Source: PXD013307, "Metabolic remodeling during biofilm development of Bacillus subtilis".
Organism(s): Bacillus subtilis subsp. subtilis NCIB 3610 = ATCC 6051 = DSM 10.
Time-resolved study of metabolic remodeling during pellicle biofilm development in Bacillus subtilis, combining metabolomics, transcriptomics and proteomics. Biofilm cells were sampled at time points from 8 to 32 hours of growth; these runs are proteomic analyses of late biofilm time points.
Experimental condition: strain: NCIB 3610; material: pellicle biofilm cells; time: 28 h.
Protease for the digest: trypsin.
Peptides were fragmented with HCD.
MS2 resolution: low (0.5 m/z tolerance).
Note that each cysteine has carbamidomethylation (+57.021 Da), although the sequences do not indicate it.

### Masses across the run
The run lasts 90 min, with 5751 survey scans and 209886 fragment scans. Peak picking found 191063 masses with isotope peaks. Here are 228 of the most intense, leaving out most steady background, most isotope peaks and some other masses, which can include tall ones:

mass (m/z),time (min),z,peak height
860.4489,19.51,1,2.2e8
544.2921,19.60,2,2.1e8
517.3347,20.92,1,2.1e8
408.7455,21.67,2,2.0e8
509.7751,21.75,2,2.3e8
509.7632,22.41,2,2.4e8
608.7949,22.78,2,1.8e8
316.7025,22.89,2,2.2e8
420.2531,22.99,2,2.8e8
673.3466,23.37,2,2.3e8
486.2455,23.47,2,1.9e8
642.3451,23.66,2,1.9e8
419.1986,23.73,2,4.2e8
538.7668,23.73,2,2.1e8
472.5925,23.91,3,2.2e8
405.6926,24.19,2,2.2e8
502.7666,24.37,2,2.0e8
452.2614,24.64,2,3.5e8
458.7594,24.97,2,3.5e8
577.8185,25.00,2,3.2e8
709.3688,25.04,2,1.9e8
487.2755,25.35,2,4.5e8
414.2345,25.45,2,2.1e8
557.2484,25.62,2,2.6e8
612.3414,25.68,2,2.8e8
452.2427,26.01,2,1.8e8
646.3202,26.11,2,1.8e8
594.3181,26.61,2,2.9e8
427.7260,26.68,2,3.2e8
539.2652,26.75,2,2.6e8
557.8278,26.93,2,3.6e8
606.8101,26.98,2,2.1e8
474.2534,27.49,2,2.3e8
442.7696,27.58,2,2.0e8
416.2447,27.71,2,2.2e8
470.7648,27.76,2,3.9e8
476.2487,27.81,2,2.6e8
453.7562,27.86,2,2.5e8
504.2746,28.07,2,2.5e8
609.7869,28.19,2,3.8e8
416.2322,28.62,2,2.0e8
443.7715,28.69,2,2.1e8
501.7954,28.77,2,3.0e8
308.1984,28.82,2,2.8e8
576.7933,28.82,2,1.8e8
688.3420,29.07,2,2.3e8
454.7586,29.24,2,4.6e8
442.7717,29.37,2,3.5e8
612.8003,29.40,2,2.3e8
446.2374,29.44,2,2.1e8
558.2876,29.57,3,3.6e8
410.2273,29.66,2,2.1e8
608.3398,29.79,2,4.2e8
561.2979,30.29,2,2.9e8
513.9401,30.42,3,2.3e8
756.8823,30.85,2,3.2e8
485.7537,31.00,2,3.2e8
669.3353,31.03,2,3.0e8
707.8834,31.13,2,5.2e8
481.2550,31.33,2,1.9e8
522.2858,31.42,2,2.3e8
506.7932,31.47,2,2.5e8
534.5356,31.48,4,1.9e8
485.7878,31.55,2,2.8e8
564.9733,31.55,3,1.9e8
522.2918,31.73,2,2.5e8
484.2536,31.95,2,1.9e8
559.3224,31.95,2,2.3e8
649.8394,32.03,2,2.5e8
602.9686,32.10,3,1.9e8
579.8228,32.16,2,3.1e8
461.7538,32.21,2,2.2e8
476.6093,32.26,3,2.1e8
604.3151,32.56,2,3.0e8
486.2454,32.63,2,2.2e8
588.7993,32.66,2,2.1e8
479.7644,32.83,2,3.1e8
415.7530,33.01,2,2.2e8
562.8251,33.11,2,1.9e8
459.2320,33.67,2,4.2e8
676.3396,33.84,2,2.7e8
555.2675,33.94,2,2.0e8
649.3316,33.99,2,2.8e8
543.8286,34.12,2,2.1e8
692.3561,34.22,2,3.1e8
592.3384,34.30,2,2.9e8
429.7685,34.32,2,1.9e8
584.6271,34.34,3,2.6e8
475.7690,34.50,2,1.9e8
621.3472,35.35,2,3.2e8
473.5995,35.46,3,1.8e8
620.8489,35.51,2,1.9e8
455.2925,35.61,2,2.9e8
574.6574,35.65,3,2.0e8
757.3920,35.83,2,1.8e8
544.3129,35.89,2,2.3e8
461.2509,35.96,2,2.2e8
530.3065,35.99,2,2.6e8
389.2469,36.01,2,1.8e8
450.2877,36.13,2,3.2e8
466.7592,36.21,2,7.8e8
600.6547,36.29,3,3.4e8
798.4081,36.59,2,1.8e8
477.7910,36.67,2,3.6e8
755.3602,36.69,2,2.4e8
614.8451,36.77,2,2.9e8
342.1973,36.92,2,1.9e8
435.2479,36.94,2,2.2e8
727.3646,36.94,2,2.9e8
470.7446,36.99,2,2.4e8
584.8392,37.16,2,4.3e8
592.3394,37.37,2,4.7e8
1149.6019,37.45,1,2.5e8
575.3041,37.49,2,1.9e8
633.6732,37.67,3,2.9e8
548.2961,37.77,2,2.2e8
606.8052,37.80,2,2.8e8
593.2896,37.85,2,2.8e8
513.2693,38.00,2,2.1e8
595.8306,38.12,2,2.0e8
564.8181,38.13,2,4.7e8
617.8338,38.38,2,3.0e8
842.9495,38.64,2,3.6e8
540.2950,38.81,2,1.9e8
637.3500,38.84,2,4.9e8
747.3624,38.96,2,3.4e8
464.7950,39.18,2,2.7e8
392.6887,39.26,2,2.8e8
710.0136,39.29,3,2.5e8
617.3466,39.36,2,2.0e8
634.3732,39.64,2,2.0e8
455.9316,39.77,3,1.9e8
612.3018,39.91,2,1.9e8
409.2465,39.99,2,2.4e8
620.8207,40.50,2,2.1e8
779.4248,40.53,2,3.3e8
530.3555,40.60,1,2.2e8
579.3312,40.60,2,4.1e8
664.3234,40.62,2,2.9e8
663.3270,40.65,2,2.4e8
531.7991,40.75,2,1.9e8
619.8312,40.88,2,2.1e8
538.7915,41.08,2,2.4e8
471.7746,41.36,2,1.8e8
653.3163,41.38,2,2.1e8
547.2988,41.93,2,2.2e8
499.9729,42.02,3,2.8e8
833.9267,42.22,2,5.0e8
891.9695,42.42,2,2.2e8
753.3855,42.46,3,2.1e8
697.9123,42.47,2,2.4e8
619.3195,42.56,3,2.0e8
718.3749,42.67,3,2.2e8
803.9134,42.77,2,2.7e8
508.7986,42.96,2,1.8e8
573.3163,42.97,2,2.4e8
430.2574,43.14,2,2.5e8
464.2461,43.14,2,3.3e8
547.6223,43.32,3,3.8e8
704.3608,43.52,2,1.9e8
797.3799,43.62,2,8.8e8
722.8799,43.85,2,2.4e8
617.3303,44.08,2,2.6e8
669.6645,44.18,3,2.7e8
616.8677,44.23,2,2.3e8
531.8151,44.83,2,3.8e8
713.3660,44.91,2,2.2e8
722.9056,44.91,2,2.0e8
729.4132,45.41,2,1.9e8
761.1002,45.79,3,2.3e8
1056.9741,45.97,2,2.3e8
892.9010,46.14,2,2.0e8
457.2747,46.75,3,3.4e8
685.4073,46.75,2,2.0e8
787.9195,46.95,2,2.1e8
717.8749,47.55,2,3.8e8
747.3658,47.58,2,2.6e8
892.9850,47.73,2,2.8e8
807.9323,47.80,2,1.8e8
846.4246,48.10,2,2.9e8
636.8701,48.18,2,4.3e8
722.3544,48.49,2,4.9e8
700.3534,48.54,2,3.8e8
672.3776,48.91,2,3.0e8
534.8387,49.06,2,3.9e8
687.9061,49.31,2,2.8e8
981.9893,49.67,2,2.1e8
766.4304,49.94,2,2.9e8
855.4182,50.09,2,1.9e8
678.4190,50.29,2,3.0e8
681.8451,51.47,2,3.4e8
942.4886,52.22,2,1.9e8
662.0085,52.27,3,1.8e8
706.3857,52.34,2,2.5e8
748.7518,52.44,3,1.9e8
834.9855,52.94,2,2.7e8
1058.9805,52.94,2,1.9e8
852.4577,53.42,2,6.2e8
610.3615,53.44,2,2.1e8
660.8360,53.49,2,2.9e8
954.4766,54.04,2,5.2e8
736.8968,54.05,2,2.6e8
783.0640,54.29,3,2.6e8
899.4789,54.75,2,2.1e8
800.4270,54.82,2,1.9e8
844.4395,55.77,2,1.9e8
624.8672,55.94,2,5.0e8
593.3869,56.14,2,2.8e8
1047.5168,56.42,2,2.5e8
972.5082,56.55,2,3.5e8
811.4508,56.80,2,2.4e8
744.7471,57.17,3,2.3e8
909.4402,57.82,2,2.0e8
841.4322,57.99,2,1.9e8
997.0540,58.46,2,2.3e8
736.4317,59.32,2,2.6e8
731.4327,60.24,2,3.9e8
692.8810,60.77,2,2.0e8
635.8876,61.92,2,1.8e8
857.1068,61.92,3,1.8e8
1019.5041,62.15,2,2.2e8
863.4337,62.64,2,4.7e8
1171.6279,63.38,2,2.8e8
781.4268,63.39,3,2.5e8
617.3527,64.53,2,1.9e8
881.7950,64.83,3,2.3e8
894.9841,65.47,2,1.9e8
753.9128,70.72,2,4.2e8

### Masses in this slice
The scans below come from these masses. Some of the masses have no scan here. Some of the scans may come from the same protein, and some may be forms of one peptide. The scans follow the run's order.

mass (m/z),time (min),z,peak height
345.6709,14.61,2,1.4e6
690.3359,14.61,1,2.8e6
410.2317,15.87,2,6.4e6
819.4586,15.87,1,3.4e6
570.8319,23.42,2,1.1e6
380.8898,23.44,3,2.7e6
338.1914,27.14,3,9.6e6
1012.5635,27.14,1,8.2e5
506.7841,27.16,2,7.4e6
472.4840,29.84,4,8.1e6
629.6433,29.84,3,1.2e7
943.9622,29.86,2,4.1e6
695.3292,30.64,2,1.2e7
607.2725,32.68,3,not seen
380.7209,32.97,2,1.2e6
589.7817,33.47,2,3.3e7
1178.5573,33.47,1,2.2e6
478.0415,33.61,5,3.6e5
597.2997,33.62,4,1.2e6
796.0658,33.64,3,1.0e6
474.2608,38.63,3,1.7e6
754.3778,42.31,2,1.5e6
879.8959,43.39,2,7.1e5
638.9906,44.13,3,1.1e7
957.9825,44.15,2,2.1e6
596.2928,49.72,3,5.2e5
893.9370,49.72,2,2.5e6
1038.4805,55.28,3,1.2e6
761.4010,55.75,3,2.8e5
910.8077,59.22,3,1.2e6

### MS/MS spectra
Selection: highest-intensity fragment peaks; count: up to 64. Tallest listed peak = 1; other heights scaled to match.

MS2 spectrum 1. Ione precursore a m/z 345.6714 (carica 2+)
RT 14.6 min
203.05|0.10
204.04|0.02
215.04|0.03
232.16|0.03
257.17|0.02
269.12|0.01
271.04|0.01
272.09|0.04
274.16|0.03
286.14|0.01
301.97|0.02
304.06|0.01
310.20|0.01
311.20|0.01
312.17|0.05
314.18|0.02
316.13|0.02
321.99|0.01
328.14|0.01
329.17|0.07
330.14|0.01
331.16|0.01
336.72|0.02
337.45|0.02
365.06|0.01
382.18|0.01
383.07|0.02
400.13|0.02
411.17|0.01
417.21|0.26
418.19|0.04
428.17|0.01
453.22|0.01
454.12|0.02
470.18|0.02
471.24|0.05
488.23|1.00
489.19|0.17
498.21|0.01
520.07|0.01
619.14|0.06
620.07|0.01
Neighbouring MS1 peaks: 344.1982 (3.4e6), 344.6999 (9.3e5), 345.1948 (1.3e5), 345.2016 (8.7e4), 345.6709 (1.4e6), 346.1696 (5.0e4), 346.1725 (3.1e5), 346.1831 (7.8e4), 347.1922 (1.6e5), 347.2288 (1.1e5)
Assigned peaks: {"y2 +GR": 232.16, "y4 +AN": 417.21, "y5 +A": 488.23, "y6 +M": 619.14, "b2 +AM": 203.05, "b3 +A": 274.16, "y2-17": 215.04, "y3-17": 329.17, "y5-17": 471.24, "y4 isotope": 418.19, "y5 isotope": 489.19, "y6 isotope": 620.07}
Peptide candidates:
1) AMAANGR (confidence 99%)
Source protein: Riboflavin synthase (ribE, P16440)

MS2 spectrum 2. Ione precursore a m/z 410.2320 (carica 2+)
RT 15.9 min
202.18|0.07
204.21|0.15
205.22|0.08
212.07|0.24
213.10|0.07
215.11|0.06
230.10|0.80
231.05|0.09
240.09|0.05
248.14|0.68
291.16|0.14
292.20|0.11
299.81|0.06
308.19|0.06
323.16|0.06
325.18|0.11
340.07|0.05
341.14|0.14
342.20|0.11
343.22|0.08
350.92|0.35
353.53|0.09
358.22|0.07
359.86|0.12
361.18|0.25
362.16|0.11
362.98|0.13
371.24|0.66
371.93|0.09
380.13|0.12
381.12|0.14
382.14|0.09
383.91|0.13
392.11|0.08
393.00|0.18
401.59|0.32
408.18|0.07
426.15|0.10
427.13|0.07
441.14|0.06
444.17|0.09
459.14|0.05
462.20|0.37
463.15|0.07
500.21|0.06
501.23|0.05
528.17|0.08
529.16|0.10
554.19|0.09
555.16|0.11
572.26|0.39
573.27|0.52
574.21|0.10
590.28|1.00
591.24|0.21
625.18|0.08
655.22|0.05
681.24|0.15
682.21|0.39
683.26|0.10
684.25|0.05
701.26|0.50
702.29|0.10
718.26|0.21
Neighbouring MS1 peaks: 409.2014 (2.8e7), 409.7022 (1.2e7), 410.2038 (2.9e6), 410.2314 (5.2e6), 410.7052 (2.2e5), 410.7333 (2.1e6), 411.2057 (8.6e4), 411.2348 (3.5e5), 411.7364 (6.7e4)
Assigned peaks: {"y2 +TK": 248.14, "y3 +I": 361.18, "y4 +T": 462.20, "y5 +Q": 590.28, "y6 +Q": 718.26, "y6^2+": 359.86, "b2 +TQ": 230.10, "b3 +Q": 358.22, "b4 +T": 459.14, "b5 +I": 572.26, "b2-18": 212.07, "b3-18": 340.07, "b3-17": 341.14, "b4-18": 441.14, "b5-18": 554.19, "b6-18": 655.22, "a2": 202.18, "y4 isotope": 463.15, "y5 isotope": 591.24}
Peptide candidates:
1) TQQTITK (confidence 99%)
Source protein: Riboflavin synthase (ribE, P16440)

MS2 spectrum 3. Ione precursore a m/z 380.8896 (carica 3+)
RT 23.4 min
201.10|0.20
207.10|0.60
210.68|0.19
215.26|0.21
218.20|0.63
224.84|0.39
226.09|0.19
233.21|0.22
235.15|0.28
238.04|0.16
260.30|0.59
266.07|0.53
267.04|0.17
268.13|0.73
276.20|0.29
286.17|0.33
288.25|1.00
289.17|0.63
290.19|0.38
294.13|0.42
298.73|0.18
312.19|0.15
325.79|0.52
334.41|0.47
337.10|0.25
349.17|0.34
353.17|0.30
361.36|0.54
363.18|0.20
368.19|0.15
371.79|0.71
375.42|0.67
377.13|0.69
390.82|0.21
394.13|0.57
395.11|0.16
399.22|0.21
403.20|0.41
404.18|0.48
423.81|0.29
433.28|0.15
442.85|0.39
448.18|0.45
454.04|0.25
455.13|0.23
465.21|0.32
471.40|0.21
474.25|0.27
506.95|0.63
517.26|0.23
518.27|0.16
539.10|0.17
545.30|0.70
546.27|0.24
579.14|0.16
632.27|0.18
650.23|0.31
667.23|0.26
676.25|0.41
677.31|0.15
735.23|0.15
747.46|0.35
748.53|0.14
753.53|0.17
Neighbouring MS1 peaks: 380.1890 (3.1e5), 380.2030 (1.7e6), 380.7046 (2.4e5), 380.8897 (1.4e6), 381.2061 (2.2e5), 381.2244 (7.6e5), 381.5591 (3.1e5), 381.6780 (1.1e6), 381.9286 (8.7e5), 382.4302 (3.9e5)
Assigned peaks: {"y2 +IK": 260.30, "y3 +T": 361.36, "y4 +L": 474.25, "y5 +A": 545.30, "y6 +M": 676.25, "y7 +A": 747.46, "y8^2+ +H": 442.85, "y9^2+ +G": 471.40, "y10^2+ +A": 506.95, "b4": 394.13, "b5 +A": 465.21, "b5^2+": 233.21, "b6^2+ +M": 298.73, "b7 +A": 667.23, "b7^2+": 334.41, "b8^2+ +L": 390.82, "b4 isotope": 395.11, "y5 isotope": 546.27, "y6 isotope": 677.31, "y7 isotope": 748.53}
Peptide candidates:
1) KAGHAMALTIK (confidence 99%)
Source protein: Riboflavin synthase (ribE, P16440)

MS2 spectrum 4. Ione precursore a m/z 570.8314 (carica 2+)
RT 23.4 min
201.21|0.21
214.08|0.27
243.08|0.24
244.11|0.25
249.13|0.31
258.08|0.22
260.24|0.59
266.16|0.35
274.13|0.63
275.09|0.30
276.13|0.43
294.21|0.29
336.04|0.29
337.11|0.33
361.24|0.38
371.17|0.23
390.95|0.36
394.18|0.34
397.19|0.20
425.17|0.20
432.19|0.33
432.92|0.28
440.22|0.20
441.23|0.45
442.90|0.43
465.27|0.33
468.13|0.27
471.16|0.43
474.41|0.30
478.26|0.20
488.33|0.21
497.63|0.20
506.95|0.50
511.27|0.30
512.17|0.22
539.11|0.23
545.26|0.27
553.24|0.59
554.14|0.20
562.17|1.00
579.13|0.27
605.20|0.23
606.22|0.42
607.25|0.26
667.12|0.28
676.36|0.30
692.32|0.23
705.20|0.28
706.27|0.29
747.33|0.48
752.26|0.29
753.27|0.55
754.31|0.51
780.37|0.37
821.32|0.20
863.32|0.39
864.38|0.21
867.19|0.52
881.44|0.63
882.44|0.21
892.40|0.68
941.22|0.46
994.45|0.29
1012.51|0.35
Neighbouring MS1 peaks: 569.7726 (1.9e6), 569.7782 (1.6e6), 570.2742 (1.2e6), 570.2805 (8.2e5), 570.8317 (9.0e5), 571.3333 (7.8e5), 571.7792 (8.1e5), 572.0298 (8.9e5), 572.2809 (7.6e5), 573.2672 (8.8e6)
The same neutral mass as scan 3, at another charge and at about the same time. Recurring here: that scan's y3, y4, y5, y6, y7, y8^2+, y9^2+ and y10^2+.
Assigned peaks: {"y2 +IK": 260.24, "y3 +T": 361.24, "y4 +L": 474.41, "y5 +A": 545.26, "y6 +M": 676.36, "y7 +A": 747.33, "y8^2+ +H": 442.90, "y9^2+ +G": 471.16, "y10 +A": 1012.51, "y10^2+": 506.95, "b4": 394.18, "b5 +A": 465.27, "b8 +MAL": 780.37, "b9 +T": 881.44, "b9^2+": 441.23, "b10 +I": 994.45, "precursor-18^2+": 562.17, "b9 isotope": 882.44}
Peptide candidates:
1) KAGHAMALTIK (confidence 99%)
Source protein: Riboflavin synthase (ribE, P16440)

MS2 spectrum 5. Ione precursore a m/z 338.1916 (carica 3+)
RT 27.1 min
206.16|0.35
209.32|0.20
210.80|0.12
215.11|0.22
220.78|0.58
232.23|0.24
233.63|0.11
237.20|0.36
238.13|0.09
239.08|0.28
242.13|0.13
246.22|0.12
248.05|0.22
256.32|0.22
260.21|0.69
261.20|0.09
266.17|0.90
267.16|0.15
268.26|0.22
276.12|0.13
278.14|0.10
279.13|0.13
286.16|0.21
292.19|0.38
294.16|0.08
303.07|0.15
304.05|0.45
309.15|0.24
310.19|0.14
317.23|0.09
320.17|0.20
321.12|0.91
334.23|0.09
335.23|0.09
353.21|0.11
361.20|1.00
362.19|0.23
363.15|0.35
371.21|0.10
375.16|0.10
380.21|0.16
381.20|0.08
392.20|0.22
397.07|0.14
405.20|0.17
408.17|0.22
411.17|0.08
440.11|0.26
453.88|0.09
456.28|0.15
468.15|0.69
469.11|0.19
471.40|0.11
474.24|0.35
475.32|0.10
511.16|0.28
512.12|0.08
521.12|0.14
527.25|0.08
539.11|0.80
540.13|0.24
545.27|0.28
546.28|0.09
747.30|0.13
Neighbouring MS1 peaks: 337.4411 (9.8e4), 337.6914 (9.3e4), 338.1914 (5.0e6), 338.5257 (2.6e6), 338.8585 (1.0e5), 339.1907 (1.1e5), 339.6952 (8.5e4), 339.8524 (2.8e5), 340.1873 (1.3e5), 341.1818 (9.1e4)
Compared with scan 3, the neutral mass is about 128.09 Da lighter. Recurring here: scan 3's y2, y3, y4, y5, y7 and y9^2+. Moved by the same mass: scan 3's b4 to 266.17 (b3 here), b7 to 539.11 (b6 here).
Assigned peaks: {"y2 +IK": 260.21, "y3 +T": 361.20, "y4 +L": 474.24, "y5 +A": 545.27, "y7 +AM": 747.30, "y9^2+ +GH": 471.40, "b3 +AGH": 266.17, "b5 +AM": 468.15, "b6 +A": 539.11, "y5-18": 527.25, "b3-18": 248.05, "y3 isotope": 362.19, "b5 isotope": 469.11, "y4 isotope": 475.32, "b6 isotope": 540.13, "y5 isotope": 546.28}
Peptide candidates:
1) AGHAMALTIK (confidence 99%)
Source protein: Riboflavin synthase (ribE, P16440)

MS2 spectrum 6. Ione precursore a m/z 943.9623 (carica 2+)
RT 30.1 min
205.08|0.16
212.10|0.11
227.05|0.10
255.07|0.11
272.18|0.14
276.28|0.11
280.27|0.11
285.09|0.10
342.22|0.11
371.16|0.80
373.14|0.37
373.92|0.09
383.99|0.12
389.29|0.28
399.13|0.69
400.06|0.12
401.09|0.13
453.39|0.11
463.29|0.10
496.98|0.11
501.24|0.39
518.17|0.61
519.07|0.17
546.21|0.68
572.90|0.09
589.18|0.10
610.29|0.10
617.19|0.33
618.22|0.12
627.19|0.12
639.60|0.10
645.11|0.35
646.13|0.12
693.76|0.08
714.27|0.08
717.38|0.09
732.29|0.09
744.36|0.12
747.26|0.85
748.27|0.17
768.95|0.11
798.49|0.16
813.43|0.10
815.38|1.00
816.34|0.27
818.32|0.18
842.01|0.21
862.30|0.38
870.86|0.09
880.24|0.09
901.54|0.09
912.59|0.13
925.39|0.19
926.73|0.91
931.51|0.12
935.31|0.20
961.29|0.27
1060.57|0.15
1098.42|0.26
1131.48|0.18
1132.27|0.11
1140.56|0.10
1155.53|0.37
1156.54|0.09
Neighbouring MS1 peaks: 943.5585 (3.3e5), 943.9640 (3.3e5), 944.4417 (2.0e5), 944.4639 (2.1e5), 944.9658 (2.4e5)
Assigned peaks: {"y2 +TR": 276.28, "y3 +I": 389.29, "y4 +E": 518.17, "y5 +A": 589.18, "y7 +GT": 747.26, "y8 +D": 862.30, "y9 +V": 961.29, "y10 +H": 1098.42, "y11 +G": 1155.53, "y15^2+": 813.43, "y16^2+ +G": 842.01, "b2 +FG": 205.08, "b4 +GH": 399.13, "b5 +F": 546.21, "b6 +V": 645.11, "b7 +S": 732.29, "b11": 1140.56, "b6-18": 627.19, "b7-18": 714.27, "a6": 617.19, "a4 or y3-18": 371.16, "b4 isotope": 400.06, "y4 isotope": 519.07, "b6 isotope": 646.13, "y7 isotope": 748.27, "y11 isotope": 1156.54}
Peptide candidates:
1) FGGHFVSGHVDGTAEITR (confidence 99%)
Source protein: Riboflavin synthase (ribE, P16440)

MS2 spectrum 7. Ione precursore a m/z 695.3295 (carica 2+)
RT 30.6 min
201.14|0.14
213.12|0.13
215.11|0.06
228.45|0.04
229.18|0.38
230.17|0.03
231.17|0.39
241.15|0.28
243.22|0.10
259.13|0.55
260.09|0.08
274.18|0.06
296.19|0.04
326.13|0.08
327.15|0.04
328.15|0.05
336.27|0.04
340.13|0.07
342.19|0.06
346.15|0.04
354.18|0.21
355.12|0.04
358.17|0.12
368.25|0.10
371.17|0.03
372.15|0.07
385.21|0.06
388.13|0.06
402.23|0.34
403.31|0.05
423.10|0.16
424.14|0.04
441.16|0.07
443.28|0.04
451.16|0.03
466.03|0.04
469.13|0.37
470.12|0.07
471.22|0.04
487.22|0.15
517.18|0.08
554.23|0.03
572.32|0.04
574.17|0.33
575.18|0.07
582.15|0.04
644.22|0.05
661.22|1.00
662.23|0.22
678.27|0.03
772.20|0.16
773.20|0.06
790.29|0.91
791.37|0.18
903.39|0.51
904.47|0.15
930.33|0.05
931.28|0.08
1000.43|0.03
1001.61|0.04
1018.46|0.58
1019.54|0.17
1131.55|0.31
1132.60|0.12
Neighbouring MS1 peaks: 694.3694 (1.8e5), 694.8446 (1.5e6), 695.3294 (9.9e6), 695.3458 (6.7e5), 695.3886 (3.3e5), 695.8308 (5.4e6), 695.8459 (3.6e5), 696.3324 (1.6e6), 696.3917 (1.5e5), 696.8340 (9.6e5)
Assigned peaks: {"y2 +VR": 274.18, "y3 +Q": 402.23, "y4 +D": 517.18, "y5 +G": 574.17, "y6 +S": 661.22, "y7 +E": 790.29, "y8 +L": 903.39, "y9 +D": 1018.46, "y10 +L": 1131.55, "b2 +EE": 259.13, "b3 +L": 372.15, "b4 +D": 487.22, "y3-17": 385.21, "y6-17": 644.22, "y9-18": 1000.43, "b2-18": 241.15, "b3-18": 354.18, "b4-18": 469.13, "a2": 231.17, "a5": 572.32, "y3 isotope": 403.31, "y5 isotope": 575.18, "y6 isotope": 662.23, "y7 isotope": 791.37, "y8 isotope": 904.47, "y9 isotope": 1019.54, "y10 isotope": 1132.60}
Peptide candidates:
1) EELDLESGDQVR (confidence 99%)
Source protein: Pyruvate dehydrogenase inhibitor (pdhI, Q45063)

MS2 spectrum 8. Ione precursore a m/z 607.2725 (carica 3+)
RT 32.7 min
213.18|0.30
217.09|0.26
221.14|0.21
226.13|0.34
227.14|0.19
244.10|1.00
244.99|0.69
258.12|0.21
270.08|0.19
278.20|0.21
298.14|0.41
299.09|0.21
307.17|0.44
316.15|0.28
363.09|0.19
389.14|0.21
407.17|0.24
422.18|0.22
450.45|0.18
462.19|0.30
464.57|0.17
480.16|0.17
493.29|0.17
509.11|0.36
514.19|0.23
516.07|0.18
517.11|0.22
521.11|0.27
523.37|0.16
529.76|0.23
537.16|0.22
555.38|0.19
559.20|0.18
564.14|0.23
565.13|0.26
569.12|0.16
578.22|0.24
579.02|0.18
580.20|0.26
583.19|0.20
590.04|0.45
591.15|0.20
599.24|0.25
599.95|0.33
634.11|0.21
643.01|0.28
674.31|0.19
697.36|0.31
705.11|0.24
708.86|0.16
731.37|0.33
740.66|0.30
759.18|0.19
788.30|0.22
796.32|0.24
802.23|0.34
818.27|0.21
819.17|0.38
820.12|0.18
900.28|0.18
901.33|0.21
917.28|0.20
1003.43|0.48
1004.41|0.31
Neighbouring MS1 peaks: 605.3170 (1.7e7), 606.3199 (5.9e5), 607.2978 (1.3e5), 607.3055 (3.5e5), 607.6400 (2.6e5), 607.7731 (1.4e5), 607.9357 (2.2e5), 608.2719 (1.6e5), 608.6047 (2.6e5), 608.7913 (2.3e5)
Assigned peaks: no ion series assigned
Peptide candidates: no reliable match

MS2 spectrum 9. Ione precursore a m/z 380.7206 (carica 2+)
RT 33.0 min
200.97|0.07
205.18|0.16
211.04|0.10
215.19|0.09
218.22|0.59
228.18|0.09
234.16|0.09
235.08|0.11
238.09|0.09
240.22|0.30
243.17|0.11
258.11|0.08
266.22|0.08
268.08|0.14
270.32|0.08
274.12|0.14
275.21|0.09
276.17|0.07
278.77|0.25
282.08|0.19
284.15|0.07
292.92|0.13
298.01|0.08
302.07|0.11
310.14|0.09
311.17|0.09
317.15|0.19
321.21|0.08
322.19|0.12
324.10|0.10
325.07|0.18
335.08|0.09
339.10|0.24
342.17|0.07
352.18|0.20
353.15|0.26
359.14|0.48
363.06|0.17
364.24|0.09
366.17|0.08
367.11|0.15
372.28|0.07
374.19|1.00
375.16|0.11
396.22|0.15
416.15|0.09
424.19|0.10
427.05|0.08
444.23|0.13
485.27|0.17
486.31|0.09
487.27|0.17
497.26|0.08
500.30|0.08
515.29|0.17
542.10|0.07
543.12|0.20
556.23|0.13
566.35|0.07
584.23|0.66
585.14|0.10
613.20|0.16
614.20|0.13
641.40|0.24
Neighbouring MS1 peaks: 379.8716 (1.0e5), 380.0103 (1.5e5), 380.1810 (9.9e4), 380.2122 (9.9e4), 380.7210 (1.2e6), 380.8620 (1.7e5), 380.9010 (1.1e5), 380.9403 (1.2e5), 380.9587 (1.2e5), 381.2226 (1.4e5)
Assigned peaks: {"y2 +AK": 218.22, "y3 +V": 317.15, "y4 +G": 374.19, "y5 +L": 487.27, "y6 +S[Dehydrated]": 556.23, "b2 +GF": 205.18, "b3 +S[Dehydrated]": 274.12, "b5 +LG": 444.23, "b6 +V": 543.12, "y2-17": 200.97, "y4 isotope": 375.16}
Peptide candidates:
1) GFS[Dehydrated]LGVAK (confidence 90%)
Source protein: Pyruvate dehydrogenase inhibitor (pdhI, Q45063)

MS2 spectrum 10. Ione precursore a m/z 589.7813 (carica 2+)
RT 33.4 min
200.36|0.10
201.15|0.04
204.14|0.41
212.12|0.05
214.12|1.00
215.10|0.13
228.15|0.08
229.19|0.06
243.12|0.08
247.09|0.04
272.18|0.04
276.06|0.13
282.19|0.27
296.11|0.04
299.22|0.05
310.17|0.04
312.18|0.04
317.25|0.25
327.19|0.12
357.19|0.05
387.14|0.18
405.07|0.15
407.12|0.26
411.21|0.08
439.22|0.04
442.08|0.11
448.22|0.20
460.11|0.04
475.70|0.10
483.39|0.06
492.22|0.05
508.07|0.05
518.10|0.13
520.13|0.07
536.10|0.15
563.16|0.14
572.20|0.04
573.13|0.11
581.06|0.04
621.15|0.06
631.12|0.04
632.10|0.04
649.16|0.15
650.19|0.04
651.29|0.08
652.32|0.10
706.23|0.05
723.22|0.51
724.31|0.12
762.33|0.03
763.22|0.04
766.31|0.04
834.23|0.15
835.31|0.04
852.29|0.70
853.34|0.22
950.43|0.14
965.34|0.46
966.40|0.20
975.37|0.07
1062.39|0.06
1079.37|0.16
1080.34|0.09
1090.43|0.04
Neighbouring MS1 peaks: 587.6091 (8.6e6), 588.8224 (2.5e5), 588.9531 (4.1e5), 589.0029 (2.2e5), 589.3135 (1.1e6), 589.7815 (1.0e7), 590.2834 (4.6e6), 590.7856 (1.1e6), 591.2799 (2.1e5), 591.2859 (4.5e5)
Assigned peaks: {"y2 +GK": 204.14, "y3 +I": 317.25, "y4 +M": 448.22, "y5 +D": 563.16, "y5^2+": 282.19, "y6 +C": 723.22, "y7 +E": 852.29, "y8 +I": 965.34, "y8^2+": 483.39, "y9 +N": 1079.37, "b2 +VN": 214.12, "b3 +I": 327.19, "b8": 975.37, "y6-17": 706.23, "y9-17": 1062.39, "b3-17": 310.17, "b4-17": 439.22, "y7-18 or a7": 834.23, "y6 isotope": 724.31, "y7 isotope": 853.34, "y8 isotope": 966.40, "y9 isotope": 1080.34}
Peptide candidates:
1) VNIECDMIGK (confidence 99%)
Source protein: Riboflavin synthase (ribE, P16440)

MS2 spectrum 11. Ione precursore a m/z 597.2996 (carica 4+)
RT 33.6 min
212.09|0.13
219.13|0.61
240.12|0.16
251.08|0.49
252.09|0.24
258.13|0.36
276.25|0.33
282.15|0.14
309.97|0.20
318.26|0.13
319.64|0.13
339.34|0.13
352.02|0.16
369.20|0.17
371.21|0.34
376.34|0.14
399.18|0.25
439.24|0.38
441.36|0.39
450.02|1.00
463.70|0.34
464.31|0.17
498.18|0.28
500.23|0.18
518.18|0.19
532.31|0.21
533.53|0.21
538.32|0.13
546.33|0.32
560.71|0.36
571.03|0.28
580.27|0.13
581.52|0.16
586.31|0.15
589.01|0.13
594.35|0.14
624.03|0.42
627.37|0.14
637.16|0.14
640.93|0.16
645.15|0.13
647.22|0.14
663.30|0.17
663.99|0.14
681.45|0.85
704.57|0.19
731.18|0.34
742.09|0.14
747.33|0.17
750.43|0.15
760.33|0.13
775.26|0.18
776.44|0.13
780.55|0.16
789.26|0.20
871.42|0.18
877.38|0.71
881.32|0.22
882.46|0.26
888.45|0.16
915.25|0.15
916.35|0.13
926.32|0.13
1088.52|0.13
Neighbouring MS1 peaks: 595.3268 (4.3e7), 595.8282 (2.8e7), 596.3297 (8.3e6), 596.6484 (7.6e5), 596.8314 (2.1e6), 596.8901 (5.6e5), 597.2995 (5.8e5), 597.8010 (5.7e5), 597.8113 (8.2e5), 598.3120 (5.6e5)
Compared with scan 6, the neutral mass is about 499.26 Da heavier. Recurring here: scan 6's b4, b5 and b6. Shifted by that mass: that scan's y3 to 888.45 (y7 here), y5 to 1088.52 (y9 here).
Assigned peaks: {"y2 +EK": 276.25, "y4 +IE": 518.18, "y7 +ITR": 888.45, "y9 +AE": 1088.52, "y11^2+ +GT": 624.03, "y12^2+ +D": 681.45, "y13^2+ +V": 731.18, "y16^3+ +SGH": 581.52, "b4": 399.18, "b5 +F": 546.33, "b6 +V": 645.15, "b8 +SG": 789.26, "b9^2+ +H": 463.70, "b11^2+ +VD": 571.03, "b6-18": 627.37, "b13-18^2+": 640.93, "y16^2+ or y7-17": 871.42, "b9 or b18-18^2+": 926.32}
Peptide candidates:
1) FGGHFVSGHVDGTAEITRIEEK (confidence 99%)
Source protein: Riboflavin synthase (ribE, P16440)

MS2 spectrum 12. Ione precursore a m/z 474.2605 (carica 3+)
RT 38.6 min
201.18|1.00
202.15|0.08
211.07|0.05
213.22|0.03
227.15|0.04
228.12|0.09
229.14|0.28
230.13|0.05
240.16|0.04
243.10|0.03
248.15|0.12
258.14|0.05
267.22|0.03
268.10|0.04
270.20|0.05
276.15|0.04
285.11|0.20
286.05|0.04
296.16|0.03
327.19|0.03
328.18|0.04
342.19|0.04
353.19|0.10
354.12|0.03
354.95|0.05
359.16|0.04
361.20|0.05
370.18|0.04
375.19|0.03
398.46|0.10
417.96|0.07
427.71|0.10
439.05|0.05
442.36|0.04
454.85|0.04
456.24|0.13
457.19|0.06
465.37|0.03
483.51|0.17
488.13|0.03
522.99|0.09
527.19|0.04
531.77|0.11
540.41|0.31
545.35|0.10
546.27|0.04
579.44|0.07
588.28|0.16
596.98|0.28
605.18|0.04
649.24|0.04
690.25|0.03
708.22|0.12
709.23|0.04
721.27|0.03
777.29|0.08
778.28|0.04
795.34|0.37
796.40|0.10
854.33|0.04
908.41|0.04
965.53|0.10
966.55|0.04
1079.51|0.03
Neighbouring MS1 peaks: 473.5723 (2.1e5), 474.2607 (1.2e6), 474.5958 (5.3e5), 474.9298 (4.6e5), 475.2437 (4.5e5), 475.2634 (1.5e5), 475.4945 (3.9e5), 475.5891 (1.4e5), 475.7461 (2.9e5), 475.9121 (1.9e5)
Assigned peaks: {"y6": 588.28, "y12^2+": 596.98, "b2 +DI": 229.14, "b5 +TGT": 488.13, "b2-18": 211.07, "a2": 201.18}
Peptide candidates:
1) DITGTVFVEGAIAK (confidence 60%)
Source protein: Tail fiber protein (SC09_Contig17orf00391, A0A0D1KWY1), if the peptide is right

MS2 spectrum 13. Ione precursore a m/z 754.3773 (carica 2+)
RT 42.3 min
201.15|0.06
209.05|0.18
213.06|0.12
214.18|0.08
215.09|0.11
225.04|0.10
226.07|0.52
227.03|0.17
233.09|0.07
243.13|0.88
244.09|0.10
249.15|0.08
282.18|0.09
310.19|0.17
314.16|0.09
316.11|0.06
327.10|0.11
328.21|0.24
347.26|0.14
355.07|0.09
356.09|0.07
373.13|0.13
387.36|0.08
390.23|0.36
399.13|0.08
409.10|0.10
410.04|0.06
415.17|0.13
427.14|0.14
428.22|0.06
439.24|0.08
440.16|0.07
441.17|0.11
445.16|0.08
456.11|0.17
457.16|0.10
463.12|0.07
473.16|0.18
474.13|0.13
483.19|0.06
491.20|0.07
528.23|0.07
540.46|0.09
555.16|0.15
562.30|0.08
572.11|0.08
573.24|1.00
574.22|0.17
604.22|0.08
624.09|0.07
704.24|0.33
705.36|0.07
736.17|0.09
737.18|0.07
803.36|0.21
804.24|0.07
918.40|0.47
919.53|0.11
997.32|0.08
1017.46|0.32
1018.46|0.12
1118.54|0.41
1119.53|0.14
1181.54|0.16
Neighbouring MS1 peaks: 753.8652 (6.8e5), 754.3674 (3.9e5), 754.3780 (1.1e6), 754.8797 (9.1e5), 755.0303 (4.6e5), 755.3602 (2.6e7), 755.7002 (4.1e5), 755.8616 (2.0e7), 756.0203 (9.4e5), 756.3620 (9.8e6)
Assigned peaks: {"y3 +TVK": 347.26, "y5 +PE": 573.24, "y6 +M": 704.24, "y7 +V": 803.36, "y8 +D": 918.40, "y9 +V": 1017.46, "y10 +T": 1118.54, "b2 +NQ": 243.13, "b3 +F": 390.23, "b4 +T": 491.20, "b2-18": 225.04, "b2-17": 226.07, "b3-17": 373.13, "b4-18": 473.16, "a2": 215.09, "a4": 463.12, "a5": 562.30, "y5 isotope": 574.22, "y8 isotope": 919.53, "y9 isotope": 1018.46, "y10 isotope": 1119.53}
Peptide candidates:
1) NQFTVDVMPETVK (confidence 99%)
Source protein: Riboflavin synthase (ribE, P16440)

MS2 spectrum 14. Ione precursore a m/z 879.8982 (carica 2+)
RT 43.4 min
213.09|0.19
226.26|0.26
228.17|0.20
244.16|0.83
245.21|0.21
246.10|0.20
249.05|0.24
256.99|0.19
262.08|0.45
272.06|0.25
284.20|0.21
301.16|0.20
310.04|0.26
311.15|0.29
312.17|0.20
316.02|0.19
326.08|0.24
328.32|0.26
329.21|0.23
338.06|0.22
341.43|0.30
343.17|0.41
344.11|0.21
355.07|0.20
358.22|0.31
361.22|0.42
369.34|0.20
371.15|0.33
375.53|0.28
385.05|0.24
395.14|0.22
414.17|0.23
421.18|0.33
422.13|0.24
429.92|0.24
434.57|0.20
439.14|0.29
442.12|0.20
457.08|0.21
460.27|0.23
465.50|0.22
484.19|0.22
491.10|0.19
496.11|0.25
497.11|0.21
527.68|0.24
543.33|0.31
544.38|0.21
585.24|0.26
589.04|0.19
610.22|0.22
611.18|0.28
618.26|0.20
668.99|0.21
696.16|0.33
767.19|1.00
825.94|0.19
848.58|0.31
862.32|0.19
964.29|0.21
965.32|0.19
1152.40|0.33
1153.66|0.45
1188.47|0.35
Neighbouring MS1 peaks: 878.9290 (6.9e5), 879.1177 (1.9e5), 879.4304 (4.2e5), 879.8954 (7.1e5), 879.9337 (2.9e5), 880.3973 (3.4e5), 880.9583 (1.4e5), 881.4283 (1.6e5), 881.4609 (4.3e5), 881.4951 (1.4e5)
Assigned peaks: {"y2 +YK": 310.04, "y3 +W": 496.11, "y4 +N": 610.22, "y9": 1152.40, "b2 +M[Oxidation]N": 262.08, "b5-18": 589.04}
Peptide candidates:
1) M[Oxidation]NMTINEDALNWYK (confidence 85%)
Source protein: Pyruvate dehydrogenase inhibitor (pdhI, Q45063)

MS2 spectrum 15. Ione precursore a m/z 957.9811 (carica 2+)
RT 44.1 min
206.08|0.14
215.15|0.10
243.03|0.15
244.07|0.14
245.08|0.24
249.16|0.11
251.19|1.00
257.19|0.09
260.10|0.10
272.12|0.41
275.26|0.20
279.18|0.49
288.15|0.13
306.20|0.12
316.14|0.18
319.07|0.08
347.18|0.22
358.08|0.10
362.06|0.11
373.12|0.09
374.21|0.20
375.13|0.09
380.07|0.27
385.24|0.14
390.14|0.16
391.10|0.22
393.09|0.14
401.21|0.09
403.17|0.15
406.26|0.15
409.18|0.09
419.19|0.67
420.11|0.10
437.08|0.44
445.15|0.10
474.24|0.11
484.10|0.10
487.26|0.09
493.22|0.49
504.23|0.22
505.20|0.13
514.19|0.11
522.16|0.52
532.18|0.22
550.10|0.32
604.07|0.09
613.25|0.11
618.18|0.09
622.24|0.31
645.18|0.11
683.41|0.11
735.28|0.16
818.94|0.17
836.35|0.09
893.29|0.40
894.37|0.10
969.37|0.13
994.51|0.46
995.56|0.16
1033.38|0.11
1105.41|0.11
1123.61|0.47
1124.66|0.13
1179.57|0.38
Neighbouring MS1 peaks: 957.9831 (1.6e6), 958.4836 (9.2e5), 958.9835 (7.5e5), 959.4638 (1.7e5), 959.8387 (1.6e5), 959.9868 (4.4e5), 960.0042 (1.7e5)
Assigned peaks: {"y2 +KK": 275.26, "y3 +M": 406.26, "y4 +S": 493.22, "y5 +E": 622.24, "y6 +I": 735.28, "y7 +T": 836.35, "y8 +G": 893.29, "y9 +T": 994.51, "y10 +E": 1123.61, "y12^2+ +IE": 683.41, "y15^2+ +TGI": 818.94, "b2 +MF": 279.18, "b3 +T": 380.07, "b4 +G": 437.08, "b5 +I": 550.10, "y2-18": 257.19, "b3-18": 362.06, "b4-18": 419.19, "b5-18": 532.18, "b6-18": 645.18, "a2": 251.19, "a4": 409.18, "a5": 522.16, "b4-18 isotope": 420.11, "y8 isotope": 894.37, "y9 isotope": 995.56, "y10 isotope": 1124.66}
Peptide candidates:
1) MFTGIIEETGTIESMKK (confidence 99%)
Source protein: Riboflavin synthase (ribE, P16440)

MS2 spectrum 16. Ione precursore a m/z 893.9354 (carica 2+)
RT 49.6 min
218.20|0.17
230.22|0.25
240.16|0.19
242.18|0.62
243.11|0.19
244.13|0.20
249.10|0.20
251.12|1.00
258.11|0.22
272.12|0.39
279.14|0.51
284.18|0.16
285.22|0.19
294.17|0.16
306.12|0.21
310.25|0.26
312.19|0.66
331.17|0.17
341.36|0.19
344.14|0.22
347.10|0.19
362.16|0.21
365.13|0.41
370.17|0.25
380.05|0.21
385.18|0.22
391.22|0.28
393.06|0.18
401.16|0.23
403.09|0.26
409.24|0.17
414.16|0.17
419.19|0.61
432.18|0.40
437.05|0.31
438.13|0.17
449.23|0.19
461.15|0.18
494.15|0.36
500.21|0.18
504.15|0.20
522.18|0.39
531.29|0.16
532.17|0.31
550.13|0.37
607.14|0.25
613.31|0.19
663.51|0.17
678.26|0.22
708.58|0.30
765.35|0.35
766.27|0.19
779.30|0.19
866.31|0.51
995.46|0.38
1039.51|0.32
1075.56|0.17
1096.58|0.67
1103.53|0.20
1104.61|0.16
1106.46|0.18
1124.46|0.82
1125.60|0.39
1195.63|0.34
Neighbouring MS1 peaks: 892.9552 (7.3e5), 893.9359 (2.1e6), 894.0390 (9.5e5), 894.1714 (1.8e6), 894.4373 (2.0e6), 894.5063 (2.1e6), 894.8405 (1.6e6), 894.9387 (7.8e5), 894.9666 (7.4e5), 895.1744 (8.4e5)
Against scan 15, the neutral mass is about 128.09 Da lighter. The peaks in common include that scan's b2, b3, b4 and b5. Shifted by that mass: that scan's y4 to 365.13 (y3 here), y5 to 494.15 (y4 here), y6 to 607.14 (y5 here), y8 to 765.35 (y7 here), y9 to 866.31 (y8 here).
Assigned peaks: {"y3 +SMK": 365.13, "y4 +E": 494.15, "y5 +I": 607.14, "y7 +GT": 765.35, "y8 +T": 866.31, "y9 +E": 995.46, "y10 +E": 1124.46, "b2 +MF": 279.14, "b3 +T": 380.05, "b4 +G": 437.05, "b5 +I": 550.13, "b6 +I": 663.51, "y3-18": 347.10, "y10-18": 1106.46, "b3-18": 362.16, "b4-18": 419.19, "b5-18": 532.17, "a2": 251.12, "a4": 409.24, "a5": 522.18, "y7 isotope": 766.27, "y10 isotope": 1125.60}
Peptide candidates:
1) MFTGIIEETGTIESMK (confidence 99%)
Source protein: Riboflavin synthase (ribE, P16440)

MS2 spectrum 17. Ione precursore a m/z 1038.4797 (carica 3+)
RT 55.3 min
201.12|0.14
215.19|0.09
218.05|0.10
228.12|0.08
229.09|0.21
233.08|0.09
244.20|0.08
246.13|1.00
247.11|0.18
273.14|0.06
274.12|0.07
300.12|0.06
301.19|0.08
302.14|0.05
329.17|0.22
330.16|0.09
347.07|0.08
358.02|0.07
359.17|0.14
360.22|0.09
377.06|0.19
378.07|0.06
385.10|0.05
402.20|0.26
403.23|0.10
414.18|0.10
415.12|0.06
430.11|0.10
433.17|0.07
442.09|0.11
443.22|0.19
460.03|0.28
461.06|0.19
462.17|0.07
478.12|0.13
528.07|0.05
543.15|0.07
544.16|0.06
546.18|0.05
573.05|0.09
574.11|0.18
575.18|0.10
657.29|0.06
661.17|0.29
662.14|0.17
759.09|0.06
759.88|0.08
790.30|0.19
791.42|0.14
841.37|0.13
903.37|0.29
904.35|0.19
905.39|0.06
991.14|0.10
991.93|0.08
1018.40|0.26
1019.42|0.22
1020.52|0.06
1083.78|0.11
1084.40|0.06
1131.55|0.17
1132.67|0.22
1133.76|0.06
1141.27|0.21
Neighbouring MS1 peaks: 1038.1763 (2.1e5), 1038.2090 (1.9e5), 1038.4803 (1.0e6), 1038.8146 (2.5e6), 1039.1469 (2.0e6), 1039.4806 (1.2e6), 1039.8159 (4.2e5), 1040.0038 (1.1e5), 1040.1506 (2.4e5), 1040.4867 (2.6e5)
Compared with scan 7, this peptide measures about 1723.77 Da heavier. Shared peaks include scan 7's y2, y3, y6, y7, y8, y9 and y10.
Assigned peaks: {"y2 +VR": 274.12, "y3 +Q": 402.20, "y6 +SGD": 661.17, "y7 +E": 790.30, "y8 +L": 903.37, "y9 +D": 1018.40, "y10 +L": 1131.55, "y14^2+": 841.37, "y16^2+ +NW": 991.14, "b2 +MN": 246.13, "b3 +M": 377.06, "b4 +T": 478.12, "y3-17": 385.10, "b2-17": 229.09, "b4-18": 460.03, "a2": 218.05, "y5 or b5-17": 574.11, "b3 isotope": 378.07, "y8 isotope": 904.35}
Peptide candidates:
1) MNMTINEDALNWYKEELDLESGDQVR (confidence 99%)
Source protein: Pyruvate dehydrogenase inhibitor (pdhI, Q45063)

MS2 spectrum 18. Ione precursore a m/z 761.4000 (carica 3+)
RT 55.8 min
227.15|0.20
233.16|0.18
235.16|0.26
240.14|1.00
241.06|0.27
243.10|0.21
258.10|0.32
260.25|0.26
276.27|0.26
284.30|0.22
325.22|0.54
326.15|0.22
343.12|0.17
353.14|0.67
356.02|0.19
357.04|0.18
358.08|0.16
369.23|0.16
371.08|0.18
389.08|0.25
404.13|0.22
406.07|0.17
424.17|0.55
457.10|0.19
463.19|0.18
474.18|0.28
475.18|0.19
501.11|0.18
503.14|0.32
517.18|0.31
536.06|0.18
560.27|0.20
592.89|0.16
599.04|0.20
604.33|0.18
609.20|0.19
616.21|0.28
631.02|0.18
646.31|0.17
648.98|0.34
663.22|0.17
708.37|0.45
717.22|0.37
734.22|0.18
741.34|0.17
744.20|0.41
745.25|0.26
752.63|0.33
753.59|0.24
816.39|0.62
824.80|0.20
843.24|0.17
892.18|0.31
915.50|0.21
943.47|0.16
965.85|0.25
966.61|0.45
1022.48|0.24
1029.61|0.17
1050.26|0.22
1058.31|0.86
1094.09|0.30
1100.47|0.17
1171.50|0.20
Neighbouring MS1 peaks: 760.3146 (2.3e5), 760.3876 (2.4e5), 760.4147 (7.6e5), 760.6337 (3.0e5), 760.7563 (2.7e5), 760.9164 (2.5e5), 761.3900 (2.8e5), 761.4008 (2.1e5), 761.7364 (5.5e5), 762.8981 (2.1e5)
Assigned peaks: no ion series assigned
Peptide candidates: no confident match

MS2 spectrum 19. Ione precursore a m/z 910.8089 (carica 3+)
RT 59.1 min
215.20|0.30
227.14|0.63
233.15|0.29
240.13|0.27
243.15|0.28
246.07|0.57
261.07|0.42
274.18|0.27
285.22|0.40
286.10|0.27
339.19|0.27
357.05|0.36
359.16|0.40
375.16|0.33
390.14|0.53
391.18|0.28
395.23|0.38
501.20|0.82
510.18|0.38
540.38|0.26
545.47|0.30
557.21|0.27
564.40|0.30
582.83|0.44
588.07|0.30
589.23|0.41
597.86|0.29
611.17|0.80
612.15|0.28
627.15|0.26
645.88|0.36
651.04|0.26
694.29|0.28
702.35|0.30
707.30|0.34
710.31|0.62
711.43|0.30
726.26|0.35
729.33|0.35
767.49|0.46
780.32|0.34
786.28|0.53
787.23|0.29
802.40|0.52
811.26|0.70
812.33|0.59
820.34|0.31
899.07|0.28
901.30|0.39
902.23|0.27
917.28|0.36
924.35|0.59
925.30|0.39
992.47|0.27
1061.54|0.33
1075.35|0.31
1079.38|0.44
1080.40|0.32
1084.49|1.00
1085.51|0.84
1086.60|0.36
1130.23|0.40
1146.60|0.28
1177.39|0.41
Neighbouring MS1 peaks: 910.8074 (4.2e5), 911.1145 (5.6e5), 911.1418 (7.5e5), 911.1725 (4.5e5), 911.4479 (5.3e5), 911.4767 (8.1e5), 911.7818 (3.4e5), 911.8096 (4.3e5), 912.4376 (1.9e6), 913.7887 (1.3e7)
Assigned peaks: {"y3 +FTK": 395.23, "y4 +D": 510.18, "y5 +T": 611.17, "y6 +V": 710.31, "y7 +T": 811.26, "y8 +L": 924.35, "y9 +C": 1084.49, "b2 +IL": 227.14, "b6": 707.30, "b7 +L": 820.34, "b9 +GD": 992.47, "b10 +S": 1079.38, "b10^2+": 540.38, "b15^2+": 767.49, "y5 isotope": 612.15, "y6 isotope": 711.43, "y8 isotope": 925.30, "b10 isotope": 1080.40, "y9 isotope": 1085.51}
Peptide candidates:
1) ILEDVHLGDSIAVNGICLTVTDFTK (confidence 99%)
Source protein: Riboflavin synthase (ribE, P16440)

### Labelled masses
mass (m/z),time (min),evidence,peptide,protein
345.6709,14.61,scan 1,AMAANGR,ribE
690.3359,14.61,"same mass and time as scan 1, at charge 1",AMAANGR,ribE
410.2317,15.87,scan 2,TQQTITK,ribE
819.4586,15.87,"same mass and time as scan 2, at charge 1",TQQTITK,ribE
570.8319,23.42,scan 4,KAGHAMALTIK,ribE
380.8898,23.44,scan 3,KAGHAMALTIK,ribE
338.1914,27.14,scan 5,AGHAMALTIK,ribE
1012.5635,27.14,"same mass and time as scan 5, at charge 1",AGHAMALTIK,ribE
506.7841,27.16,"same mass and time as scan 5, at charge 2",AGHAMALTIK,ribE
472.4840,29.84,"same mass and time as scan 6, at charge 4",FGGHFVSGHVDGTAEITR,ribE
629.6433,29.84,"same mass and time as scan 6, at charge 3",FGGHFVSGHVDGTAEITR,ribE
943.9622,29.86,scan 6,FGGHFVSGHVDGTAEITR,ribE
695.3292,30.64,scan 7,EELDLESGDQVR,pdhI
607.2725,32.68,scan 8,not assigned,-
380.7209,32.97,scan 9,GFS[Dehydrated]LGVAK,pdhI
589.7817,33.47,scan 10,VNIECDMIGK,ribE
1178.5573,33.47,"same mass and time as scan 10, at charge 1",VNIECDMIGK,ribE
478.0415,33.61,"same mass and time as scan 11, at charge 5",FGGHFVSGHVDGTAEITRIEEK,ribE
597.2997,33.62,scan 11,FGGHFVSGHVDGTAEITRIEEK,ribE
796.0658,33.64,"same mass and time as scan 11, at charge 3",FGGHFVSGHVDGTAEITRIEEK,ribE
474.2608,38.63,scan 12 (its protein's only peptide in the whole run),DITGTVFVEGAIAK (uncertain),"Tail fiber protein (A0A0D1KWY1), if the peptide is right (rests on one peptide)"
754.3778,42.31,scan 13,NQFTVDVMPETVK,ribE
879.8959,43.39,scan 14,M[Oxidation]NMTINEDALNWYK,pdhI
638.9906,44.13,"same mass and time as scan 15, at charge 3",MFTGIIEETGTIESMKK,ribE
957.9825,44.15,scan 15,MFTGIIEETGTIESMKK,ribE
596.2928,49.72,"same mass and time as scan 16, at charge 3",MFTGIIEETGTIESMK,ribE
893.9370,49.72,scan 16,MFTGIIEETGTIESMK,ribE
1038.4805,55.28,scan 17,MNMTINEDALNWYKEELDLESGDQVR,pdhI
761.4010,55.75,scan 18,not assigned,-
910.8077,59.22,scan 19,ILEDVHLGDSIAVNGICLTVTDFTK,ribE

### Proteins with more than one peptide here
- Scans 1, 2, 3, 4, 5, 6, 10, 11, 13, 15, 16 and 19: 11 peptides of Riboflavin synthase (ribE, P16440). These scans cover residues 1-27, 31-68, 86-114, 178-187 and 201-207 of its 215 residues.
- Scans 7, 9, 14 and 17: 4 peptides of Pyruvate dehydrogenase inhibitor (pdhI, Q45063). These scans cover residues 1-26 and 40-47 of its 95 residues.